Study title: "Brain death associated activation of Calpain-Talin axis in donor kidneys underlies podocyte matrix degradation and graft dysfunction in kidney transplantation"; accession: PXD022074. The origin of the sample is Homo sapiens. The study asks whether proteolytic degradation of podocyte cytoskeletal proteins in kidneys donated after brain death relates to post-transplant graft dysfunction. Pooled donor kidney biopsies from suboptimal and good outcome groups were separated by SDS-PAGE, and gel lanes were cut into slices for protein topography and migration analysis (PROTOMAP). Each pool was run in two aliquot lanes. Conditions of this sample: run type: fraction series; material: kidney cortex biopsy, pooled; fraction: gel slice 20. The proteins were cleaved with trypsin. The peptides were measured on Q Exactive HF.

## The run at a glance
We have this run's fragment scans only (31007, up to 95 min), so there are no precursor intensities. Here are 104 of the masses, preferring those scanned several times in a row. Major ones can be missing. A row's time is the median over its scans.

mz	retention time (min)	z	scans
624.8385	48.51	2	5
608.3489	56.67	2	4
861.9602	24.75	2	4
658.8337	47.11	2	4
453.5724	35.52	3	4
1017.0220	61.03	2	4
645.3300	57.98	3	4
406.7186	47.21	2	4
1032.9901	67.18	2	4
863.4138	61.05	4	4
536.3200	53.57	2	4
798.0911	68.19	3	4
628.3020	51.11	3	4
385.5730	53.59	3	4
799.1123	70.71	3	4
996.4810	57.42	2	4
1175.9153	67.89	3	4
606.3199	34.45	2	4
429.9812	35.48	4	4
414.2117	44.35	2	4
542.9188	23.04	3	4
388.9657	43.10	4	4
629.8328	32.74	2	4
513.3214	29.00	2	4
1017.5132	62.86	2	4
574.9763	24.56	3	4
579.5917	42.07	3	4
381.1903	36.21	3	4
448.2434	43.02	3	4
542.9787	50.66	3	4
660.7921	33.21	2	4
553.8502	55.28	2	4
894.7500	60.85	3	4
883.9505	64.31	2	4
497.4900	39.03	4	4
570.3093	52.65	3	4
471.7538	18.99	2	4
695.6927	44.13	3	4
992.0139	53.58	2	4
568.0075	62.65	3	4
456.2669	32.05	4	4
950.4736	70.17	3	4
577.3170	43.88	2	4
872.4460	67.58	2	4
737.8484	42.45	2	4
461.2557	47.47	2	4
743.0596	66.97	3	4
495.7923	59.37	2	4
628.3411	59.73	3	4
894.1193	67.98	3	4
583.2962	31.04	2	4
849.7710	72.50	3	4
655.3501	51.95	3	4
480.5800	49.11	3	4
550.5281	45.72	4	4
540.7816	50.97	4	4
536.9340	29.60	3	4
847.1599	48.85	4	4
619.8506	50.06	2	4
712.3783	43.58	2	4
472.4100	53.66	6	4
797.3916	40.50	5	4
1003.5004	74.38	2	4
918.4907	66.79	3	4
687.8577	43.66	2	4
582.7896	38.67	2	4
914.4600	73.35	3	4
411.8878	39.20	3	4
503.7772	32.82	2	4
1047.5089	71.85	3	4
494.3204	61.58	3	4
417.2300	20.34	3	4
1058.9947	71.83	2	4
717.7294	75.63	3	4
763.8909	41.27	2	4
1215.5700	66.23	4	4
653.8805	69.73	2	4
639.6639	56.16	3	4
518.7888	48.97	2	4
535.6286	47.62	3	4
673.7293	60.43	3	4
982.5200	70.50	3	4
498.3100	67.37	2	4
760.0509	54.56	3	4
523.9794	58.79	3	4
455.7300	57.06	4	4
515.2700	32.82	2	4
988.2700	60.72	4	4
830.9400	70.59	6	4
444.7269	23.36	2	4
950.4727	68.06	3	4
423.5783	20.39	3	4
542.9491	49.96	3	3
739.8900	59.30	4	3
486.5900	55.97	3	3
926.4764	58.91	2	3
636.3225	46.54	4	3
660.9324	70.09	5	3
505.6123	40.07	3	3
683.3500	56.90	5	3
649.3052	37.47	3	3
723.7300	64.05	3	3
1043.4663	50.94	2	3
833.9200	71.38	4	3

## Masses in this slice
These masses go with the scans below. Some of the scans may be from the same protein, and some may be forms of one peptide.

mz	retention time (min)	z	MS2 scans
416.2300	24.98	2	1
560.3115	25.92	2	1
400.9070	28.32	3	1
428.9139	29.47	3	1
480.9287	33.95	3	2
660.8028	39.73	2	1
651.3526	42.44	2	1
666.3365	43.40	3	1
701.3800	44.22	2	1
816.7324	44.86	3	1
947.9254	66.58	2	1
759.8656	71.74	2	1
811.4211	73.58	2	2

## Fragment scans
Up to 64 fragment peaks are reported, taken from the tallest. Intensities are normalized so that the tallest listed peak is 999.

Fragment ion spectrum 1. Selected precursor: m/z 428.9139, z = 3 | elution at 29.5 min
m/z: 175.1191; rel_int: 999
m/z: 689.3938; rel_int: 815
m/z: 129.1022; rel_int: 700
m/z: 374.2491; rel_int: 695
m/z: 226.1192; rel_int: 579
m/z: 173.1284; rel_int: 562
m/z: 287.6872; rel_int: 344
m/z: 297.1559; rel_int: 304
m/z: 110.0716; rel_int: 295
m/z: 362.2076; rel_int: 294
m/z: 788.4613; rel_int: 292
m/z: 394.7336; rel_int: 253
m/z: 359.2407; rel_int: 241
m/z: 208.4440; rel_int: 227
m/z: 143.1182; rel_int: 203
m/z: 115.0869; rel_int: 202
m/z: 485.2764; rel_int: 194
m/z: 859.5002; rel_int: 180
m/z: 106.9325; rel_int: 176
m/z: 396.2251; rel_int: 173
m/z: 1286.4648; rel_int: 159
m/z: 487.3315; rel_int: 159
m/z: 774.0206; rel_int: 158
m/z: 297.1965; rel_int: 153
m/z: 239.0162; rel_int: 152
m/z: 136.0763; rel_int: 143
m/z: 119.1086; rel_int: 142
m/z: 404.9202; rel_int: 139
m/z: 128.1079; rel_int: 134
Assignments:
  173.1284 a2
  175.1191 y1
  226.1192 int PQ
  287.6872 y5^2
  297.1559 int PQA
  362.2076 y10^3
  374.2491 y3
  394.7336 y7^2
  396.2251 int PQAV
  485.2764 y9-H2O^2
  487.3315 y4
  689.3938 y6
  788.4613 y7
  859.5002 y8
Candidate sequences:
1. LSPQAVN[Deamidated]SIAKR [0.98]

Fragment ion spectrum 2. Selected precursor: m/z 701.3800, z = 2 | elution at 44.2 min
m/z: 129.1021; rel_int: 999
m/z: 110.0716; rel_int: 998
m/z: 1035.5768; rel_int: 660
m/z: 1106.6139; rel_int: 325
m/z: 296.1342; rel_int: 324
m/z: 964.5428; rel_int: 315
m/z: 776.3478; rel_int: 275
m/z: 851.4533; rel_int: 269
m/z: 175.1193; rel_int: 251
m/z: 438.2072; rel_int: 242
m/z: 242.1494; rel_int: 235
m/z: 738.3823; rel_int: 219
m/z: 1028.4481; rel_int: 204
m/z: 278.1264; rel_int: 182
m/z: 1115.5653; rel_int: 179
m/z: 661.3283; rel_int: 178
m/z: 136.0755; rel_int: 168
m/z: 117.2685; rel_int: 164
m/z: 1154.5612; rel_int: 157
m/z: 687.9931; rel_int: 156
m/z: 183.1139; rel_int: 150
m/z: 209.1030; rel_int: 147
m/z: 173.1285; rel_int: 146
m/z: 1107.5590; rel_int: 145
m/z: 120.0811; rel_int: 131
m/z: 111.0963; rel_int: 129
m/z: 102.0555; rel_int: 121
Assignments:
  110.0716 imm H
  136.0755 imm Y
  175.1193 y1
  209.1030 int AH
  278.1264 b3-H2O
  296.1342 b3
  438.2072 b5
  738.3823 y6
  851.4533 y7
  964.5428 y8
  1035.5768 y9
  1106.6139 y10
Candidate sequences:
1. SAHAAIIAYDLTR [0.99]

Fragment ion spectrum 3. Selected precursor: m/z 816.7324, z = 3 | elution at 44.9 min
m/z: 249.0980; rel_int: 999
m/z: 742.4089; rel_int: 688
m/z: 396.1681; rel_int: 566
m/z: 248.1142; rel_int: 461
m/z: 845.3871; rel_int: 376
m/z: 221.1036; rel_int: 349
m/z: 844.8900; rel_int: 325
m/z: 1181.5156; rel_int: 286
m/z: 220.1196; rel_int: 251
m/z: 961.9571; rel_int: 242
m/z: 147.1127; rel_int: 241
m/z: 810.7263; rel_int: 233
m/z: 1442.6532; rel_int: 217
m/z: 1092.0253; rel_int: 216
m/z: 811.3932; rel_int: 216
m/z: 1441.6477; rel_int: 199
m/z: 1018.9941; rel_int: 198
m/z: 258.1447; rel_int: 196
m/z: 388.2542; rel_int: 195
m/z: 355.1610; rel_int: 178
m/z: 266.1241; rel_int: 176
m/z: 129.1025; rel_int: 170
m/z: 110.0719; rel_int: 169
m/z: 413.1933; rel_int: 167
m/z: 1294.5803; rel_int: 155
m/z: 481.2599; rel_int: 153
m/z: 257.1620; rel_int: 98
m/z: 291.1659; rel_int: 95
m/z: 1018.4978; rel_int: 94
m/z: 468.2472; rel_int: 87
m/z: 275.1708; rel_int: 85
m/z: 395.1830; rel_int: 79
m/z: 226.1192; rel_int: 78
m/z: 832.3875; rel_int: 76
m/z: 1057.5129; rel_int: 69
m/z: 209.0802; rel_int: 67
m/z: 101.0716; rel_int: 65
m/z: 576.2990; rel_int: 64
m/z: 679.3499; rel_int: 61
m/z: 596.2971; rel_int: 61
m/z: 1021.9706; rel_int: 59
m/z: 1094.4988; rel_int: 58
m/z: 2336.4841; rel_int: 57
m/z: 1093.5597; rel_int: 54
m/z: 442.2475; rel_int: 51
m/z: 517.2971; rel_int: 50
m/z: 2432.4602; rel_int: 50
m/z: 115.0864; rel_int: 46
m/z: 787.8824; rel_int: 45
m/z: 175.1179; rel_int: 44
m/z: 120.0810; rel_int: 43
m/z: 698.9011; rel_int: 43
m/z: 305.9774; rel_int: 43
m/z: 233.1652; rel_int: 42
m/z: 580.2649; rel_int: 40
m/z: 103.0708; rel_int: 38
Assignments:
  101.0716 a1
  110.0719 imm H
  120.0810 imm F
  129.1025 y1-H2O
  147.1127 y1
  226.1192 int PQ
  248.1142 b2-H2O
  249.0980 b2-NH3
  257.1620 y2-H2O
  258.1447 y2-NH3
  266.1241 b2
  275.1708 y2
  355.1610 int PQE
  388.2542 y3
  395.1830 b3-H2O
  396.1681 b3-NH3
  413.1933 b3
  468.2472 int PQEL
  517.2971 y4
  679.3499 y12^2
  742.4089 y6
  810.7263 parent-H2O^3
  844.8900 b15-H2O^2
  845.3871 b15-H2O^2 iso1
  961.9571 y17^2
  1018.4978 y18^2
  1018.9941 y18^2 iso1
  1021.9706 b18-H2O^2
  1092.0253 y19^2
Candidate sequences:
1. QHFISFDTDRSGTVDPQELQK [0.90]

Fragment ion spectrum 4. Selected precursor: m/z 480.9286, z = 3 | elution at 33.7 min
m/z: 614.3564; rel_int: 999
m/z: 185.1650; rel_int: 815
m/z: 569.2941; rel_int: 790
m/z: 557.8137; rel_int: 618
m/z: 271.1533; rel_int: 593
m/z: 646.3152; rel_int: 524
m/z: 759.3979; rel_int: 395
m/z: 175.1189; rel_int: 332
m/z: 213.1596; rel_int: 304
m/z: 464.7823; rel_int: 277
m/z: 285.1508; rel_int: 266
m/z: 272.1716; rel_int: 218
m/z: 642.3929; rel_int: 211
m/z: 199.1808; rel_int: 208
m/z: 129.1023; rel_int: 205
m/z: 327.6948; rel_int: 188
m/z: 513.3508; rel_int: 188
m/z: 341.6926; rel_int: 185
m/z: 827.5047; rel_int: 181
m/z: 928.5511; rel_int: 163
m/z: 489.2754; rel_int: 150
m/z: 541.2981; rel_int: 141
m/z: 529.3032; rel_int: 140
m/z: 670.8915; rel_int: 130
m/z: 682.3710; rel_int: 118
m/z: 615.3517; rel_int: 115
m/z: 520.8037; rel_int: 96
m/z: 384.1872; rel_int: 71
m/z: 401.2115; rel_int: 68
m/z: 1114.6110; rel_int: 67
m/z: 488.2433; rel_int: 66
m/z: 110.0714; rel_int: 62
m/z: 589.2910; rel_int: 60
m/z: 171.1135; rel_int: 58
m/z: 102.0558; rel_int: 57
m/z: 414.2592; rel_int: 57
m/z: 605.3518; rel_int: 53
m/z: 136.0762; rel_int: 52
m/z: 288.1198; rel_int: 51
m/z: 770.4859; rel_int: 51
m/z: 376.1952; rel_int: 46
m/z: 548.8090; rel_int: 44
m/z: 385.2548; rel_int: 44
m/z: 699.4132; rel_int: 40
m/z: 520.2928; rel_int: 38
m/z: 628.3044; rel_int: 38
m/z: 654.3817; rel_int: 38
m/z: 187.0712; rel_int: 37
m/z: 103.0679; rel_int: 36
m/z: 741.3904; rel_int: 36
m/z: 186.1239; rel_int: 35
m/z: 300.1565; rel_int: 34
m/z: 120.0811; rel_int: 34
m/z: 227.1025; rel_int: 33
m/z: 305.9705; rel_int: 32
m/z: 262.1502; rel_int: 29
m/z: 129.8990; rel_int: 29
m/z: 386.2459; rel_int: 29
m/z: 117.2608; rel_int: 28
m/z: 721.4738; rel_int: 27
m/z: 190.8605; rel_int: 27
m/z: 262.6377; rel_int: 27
Assignments:
  102.0558 imm E
  110.0714 imm H
  120.0811 imm F
  175.1189 y1
  285.1508 b4^2
  341.6926 b5^2
  384.1872 y3-NH3
  401.2115 y3
  488.2433 y4
  541.2981 a4
  569.2941 b4
  589.2910 y5
  628.3044 y6-H2O
  646.3152 y6
  654.3817 a5
  682.3710 b5
  741.3904 y7-H2O
  759.3979 y7
Candidate sequences:
1. FRQHLLGTSPER [0.99]
Likely interfering peptide: VLLGETGKEKLPR [z=3] - b2 213.1596, y2 272.1716, y3 385.2548, y4 513.3508, y5 642.3929, y6 770.4859, y7 827.5047, y8 928.5511

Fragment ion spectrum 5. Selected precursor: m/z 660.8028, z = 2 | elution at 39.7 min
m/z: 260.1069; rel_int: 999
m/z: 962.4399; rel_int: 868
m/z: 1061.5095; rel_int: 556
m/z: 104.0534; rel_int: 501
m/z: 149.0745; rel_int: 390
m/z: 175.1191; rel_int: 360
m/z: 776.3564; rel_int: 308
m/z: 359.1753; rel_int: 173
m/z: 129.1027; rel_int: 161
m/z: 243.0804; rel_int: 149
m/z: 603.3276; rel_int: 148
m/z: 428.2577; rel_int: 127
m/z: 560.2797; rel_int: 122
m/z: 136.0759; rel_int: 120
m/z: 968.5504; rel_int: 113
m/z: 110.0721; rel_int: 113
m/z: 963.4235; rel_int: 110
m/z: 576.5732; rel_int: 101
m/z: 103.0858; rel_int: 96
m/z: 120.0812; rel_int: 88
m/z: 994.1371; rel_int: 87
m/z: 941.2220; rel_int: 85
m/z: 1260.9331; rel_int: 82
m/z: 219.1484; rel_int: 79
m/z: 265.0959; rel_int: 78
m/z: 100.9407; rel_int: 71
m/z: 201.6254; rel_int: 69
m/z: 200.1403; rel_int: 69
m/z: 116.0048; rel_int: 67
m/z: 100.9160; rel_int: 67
Assignments:
  104.0534 imm M
  175.1191 y1
  243.0804 b2-NH3
  260.1069 b2
  359.1753 b3
  560.2797 y5
  776.3564 y7
  962.4399 y8
  1061.5095 y9
Candidate sequences:
1. MQVWDTAGQER [0.99]

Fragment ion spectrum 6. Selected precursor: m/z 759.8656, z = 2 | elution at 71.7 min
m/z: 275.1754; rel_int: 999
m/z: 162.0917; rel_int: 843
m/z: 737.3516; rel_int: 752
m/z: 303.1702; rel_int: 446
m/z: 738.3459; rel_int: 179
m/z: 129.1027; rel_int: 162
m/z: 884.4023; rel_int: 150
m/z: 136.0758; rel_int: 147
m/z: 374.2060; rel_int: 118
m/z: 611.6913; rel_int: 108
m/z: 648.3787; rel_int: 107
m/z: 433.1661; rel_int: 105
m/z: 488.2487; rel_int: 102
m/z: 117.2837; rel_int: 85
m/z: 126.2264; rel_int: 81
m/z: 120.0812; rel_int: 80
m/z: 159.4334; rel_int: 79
Assignments:
  120.0812 imm F
  129.1027 y1-H2O
  136.0758 imm Y
  275.1754 a2
  303.1702 b2
  374.2060 b3
  488.2487 b4
  737.3516 y7
  884.4023 y8
Candidate sequences:
1. [Delta:H(2)C(2)]-IYANFFPYGDASK [0.40]

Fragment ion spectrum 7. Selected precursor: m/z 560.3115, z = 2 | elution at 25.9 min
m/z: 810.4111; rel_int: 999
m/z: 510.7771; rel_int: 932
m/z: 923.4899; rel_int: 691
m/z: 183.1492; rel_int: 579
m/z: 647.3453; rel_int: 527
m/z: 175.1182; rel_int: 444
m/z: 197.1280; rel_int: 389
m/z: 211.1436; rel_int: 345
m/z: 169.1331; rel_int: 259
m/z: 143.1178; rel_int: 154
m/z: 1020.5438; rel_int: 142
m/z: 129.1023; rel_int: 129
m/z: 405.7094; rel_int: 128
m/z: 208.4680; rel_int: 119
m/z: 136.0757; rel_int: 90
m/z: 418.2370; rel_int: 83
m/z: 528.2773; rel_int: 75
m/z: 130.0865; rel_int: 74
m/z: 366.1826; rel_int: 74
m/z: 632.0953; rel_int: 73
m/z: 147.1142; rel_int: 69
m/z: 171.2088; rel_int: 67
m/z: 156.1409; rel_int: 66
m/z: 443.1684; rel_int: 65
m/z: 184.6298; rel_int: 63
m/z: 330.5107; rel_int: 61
Assignments:
  136.0757 imm Y
  169.1331 a2
  175.1182 y1
  183.1492 int PL-CO
  197.1280 b2
  211.1436 int PL
  405.7094 y6^2
  418.2370 y3
  510.7771 y8^2
  647.3453 y5
  810.4111 y6
  923.4899 y7
  1020.5438 y8
Candidate sequences:
1. VPLYTQKDR [0.99]

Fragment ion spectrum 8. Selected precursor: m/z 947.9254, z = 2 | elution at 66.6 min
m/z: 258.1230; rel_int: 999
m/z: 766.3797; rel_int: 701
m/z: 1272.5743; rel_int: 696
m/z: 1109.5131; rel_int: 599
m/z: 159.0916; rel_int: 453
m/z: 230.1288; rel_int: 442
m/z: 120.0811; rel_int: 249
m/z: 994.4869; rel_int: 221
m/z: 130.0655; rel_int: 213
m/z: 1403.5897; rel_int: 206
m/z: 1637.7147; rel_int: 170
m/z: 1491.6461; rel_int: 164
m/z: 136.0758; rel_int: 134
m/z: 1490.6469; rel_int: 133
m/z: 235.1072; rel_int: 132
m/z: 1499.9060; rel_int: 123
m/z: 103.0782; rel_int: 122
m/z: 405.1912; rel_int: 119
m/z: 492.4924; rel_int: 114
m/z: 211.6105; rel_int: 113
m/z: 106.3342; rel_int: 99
Assignments:
  120.0811 imm F
  136.0758 imm Y
  159.0916 imm W
  230.1288 a2
  235.1072 int FS
  258.1230 b2
  405.1912 b3
  766.3797 y7
  994.4869 y9
  1109.5131 y10
  1272.5743 y11
  1490.6469 y13
  1491.6461 y13 iso1
  1637.7147 y14
Candidate sequences:
1. WAFSMYDLDGNGYISR [0.90]

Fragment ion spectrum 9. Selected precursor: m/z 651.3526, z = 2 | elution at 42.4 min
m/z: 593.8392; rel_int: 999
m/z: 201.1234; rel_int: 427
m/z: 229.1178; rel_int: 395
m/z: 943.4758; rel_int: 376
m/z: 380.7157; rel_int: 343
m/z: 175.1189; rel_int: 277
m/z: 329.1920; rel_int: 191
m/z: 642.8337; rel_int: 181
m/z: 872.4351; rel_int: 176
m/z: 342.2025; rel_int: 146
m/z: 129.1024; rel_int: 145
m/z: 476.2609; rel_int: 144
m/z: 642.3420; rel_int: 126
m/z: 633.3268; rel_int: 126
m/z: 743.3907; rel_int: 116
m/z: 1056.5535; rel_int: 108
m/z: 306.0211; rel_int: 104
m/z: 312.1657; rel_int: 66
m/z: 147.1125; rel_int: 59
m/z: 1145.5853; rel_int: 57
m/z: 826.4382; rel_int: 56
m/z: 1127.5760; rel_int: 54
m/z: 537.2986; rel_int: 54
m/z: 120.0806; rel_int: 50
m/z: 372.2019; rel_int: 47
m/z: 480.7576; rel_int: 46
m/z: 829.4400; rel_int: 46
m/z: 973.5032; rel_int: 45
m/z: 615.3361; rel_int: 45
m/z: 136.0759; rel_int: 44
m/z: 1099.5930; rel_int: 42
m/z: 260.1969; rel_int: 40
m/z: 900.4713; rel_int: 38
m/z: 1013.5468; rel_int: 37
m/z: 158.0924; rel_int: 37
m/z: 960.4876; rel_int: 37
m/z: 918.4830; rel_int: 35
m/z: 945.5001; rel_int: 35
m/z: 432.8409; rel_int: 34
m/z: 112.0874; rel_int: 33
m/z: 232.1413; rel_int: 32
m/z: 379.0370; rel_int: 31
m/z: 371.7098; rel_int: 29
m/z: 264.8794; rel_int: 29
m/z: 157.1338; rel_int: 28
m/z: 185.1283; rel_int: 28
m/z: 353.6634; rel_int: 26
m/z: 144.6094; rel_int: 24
Assignments:
  112.0874 imm R-NH3
  120.0806 imm F
  157.1338 int LA-CO
  158.0924 y1-NH3
  175.1189 y1
  185.1283 int LA
  201.1234 a2
  229.1178 b2
  232.1413 y2
  312.1657 y3-NH3
  329.1920 y3
  342.2025 b3
  372.2019 y6-NH3^2
  380.7157 y6^2
  476.2609 y4
  480.7576 y8^2
  537.2986 y9^2
  593.8392 y10^2
  615.3361 y5-NH3
  642.3420 parent-H2O^2
  642.8337 parent-NH3^2
  743.3907 y6-NH3
  826.4382 b7
  872.4351 y7-NH3
  943.4758 y8-NH3
  960.4876 y8
  973.5032 b8
  1056.5535 y9-NH3
  1099.5930 a10
  1127.5760 b10
Candidate sequences:
1. DLLAEQRFPGR [0.99]

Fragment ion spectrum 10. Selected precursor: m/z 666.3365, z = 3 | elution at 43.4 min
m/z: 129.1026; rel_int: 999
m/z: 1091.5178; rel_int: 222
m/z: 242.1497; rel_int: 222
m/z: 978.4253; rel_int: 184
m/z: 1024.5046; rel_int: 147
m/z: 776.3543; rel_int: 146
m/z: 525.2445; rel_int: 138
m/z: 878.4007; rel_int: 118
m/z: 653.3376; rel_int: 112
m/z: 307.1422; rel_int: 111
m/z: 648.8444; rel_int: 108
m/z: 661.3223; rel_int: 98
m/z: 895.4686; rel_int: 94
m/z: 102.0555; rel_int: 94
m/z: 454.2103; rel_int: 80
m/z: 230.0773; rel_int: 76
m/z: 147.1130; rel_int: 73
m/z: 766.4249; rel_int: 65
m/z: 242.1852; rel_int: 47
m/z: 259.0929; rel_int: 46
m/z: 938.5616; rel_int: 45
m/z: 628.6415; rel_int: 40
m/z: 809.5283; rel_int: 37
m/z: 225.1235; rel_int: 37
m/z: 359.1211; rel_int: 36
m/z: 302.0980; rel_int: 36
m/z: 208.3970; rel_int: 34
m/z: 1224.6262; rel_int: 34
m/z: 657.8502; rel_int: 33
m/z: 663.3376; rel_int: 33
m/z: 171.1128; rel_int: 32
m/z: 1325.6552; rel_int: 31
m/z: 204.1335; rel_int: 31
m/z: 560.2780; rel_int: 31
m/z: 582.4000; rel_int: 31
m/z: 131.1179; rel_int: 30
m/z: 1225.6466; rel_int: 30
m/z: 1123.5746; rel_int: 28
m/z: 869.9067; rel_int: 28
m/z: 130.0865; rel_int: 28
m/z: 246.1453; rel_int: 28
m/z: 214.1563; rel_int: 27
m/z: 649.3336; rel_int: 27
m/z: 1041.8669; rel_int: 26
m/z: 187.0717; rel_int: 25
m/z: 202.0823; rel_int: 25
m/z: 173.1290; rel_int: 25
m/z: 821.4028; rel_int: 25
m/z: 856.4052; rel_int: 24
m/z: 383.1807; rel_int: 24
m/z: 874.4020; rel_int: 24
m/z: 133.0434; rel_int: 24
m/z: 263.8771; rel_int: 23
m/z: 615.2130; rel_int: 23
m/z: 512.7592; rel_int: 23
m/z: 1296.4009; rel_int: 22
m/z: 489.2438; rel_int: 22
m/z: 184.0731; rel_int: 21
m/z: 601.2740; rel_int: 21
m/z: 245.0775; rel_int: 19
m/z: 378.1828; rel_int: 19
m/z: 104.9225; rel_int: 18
Assignments:
  102.0555 imm E
  129.1026 y1-H2O
  130.0865 y1-NH3
  133.0434 imm C(cam)
  147.1130 y1
  242.1852 b2
  302.0980 int DGE
  307.1422 y2
  378.1828 b7-H2O^2
  454.2103 y3
  512.7592 y8^2
  525.2445 y4
  653.3376 y5
  663.3376 y11^2
  766.4249 y6
  856.4052 b8-H2O
  869.9067 y15-NH3^2
  874.4020 b8
  878.4007 y15^2
  895.4686 y7
  1024.5046 y8
  1123.5746 y9
  1224.6262 y10
  1325.6552 y11
Candidate sequences:
1. LKDGEETTVEEIKAFC[Carbamidomethyl]K [0.99]

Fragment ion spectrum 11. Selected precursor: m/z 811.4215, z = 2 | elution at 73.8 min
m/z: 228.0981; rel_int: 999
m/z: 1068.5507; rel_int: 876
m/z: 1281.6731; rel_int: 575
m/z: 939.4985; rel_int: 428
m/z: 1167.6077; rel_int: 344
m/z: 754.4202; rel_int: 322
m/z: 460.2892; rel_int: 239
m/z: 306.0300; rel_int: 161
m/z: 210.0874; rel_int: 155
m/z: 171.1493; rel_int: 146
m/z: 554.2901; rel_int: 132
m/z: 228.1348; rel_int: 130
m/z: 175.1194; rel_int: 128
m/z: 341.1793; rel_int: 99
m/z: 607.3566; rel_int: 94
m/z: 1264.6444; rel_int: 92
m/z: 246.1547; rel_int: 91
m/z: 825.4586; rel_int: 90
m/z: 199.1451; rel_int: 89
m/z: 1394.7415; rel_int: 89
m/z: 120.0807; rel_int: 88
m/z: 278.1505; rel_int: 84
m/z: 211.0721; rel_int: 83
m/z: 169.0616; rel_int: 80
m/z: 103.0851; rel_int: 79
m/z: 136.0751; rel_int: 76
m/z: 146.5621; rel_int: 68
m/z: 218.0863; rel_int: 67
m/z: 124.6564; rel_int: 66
Assignments:
  120.0807 imm F
  175.1194 y1
  210.0874 b2-H2O
  211.0721 b2-NH3
  228.0981 b2
  228.1348 int NI
  246.1547 y2
  341.1793 b3
  460.2892 y4
  554.2901 b5
  607.3566 y5
  754.4202 y6
  825.4586 y7
  939.4985 y8
  1068.5507 y9
  1167.6077 y10
  1264.6444 y11-NH3
  1281.6731 y11
  1394.7415 y12
Candidate sequences:
1. [Acetyl]-ANINVENAFFTLAR [0.80]

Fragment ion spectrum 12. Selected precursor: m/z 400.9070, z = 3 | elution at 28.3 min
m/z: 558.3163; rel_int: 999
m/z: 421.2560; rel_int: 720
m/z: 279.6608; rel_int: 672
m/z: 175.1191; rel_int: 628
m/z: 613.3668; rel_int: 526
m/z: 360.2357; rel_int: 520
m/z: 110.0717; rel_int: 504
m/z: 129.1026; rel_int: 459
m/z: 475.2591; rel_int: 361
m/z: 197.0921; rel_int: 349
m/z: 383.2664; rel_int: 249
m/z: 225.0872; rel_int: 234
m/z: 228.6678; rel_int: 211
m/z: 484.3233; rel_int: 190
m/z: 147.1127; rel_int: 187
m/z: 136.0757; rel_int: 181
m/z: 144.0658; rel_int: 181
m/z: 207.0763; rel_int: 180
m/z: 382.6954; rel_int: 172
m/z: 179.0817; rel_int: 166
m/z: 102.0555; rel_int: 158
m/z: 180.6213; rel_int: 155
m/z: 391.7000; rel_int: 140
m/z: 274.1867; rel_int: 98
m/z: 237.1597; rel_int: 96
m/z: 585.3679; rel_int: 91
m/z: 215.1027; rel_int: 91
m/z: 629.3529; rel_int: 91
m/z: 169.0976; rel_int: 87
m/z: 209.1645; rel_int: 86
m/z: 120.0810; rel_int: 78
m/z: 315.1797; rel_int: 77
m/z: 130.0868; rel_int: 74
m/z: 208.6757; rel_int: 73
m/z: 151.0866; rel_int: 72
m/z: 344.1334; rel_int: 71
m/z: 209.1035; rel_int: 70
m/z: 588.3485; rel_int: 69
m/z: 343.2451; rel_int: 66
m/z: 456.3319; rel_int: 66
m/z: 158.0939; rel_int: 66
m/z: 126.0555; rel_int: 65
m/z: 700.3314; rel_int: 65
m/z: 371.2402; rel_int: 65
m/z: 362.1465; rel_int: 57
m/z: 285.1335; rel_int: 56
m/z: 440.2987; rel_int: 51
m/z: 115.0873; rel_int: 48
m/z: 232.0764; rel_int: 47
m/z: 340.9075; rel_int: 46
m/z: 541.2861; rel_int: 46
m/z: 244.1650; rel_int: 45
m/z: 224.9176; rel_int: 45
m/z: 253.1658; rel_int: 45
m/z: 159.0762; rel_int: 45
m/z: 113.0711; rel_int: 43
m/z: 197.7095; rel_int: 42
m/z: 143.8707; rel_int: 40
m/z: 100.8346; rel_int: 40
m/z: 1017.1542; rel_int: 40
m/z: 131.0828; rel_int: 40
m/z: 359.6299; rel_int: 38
Assignments:
  102.0555 imm E
  158.0939 y1-NH3
  175.1191 y1
  180.6213 y3^2
  253.1658 b2-NH3
  343.2451 a3
  360.2357 y3
  371.2402 b3
  456.3319 a4
  475.2591 y4
  484.3233 b4
  585.3679 a5
  588.3485 y5
  613.3668 b5
Candidate sequences:
1. IRTIELDGKR [0.99]

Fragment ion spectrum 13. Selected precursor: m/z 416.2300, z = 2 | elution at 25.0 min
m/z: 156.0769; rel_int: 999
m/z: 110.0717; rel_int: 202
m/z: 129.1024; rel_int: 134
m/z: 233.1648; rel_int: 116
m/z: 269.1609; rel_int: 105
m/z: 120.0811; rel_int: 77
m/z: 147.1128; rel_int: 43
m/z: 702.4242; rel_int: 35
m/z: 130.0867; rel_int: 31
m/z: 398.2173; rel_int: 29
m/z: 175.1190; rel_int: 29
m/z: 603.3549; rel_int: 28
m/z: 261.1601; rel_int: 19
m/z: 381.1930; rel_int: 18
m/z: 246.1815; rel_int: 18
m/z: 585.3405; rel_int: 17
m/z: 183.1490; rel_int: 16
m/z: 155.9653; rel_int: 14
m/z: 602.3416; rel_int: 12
Assignments:
  129.1024 y1-H2O
  130.0867 y1-NH3
  147.1128 y1
  246.1815 y2
  585.3405 y7-H2O
  603.3549 y7
  702.4242 y8
Candidate sequences:
1. EVGAGTAVK [0.90]

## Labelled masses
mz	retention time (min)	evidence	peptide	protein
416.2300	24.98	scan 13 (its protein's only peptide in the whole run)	EVGAGTAVK	NEBL (rests on one peptide)
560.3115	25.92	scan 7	VPLYTQKDR	NUDT16L1
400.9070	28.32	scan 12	IRTIELDGKR	RAB8A
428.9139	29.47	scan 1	LSPQAVN[Deamidated]SIAKR	SRI
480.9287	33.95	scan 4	FRQHLLGTSPER	THEM6
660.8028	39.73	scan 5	MQVWDTAGQER	RAB19
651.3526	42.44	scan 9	DLLAEQRFPGR	THEM6
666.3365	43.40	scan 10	LKDGEETTVEEIKAFC[Carbamidomethyl]K	ACSF2
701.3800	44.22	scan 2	SAHAAIIAYDLTR	RAB19
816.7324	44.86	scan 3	QHFISFDTDRSGTVDPQELQK	SRI
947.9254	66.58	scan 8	WAFSMYDLDGNGYISR	HPCAL1 (or a close relative)
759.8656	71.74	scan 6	[Delta:H(2)C(2)]-IYANFFPYGDASK (only a guess)	HPCAL1 (or a close relative), if the peptide is right
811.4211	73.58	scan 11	[Acetyl]-ANINVENAFFTLAR (uncertain)	RAB8A, if the peptide is right

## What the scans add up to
- Scans 1 and 3: 2 peptides of Sorcin (SRI, P30626). These scans cover residues 107-127 and 136-147 of its 198 residues.
- Scans 2 and 5: 2 peptides of Ras-related protein Rab-19 (RAB19, A4D1S5). These scans cover residues 68-78 and 89-101 of its 217 residues.
- Scans 4 and 9: 2 peptides of Protein THEM6 (THEM6, Q8WUY1). These scans cover residues 43-53 and 151-162 of its 208 residues.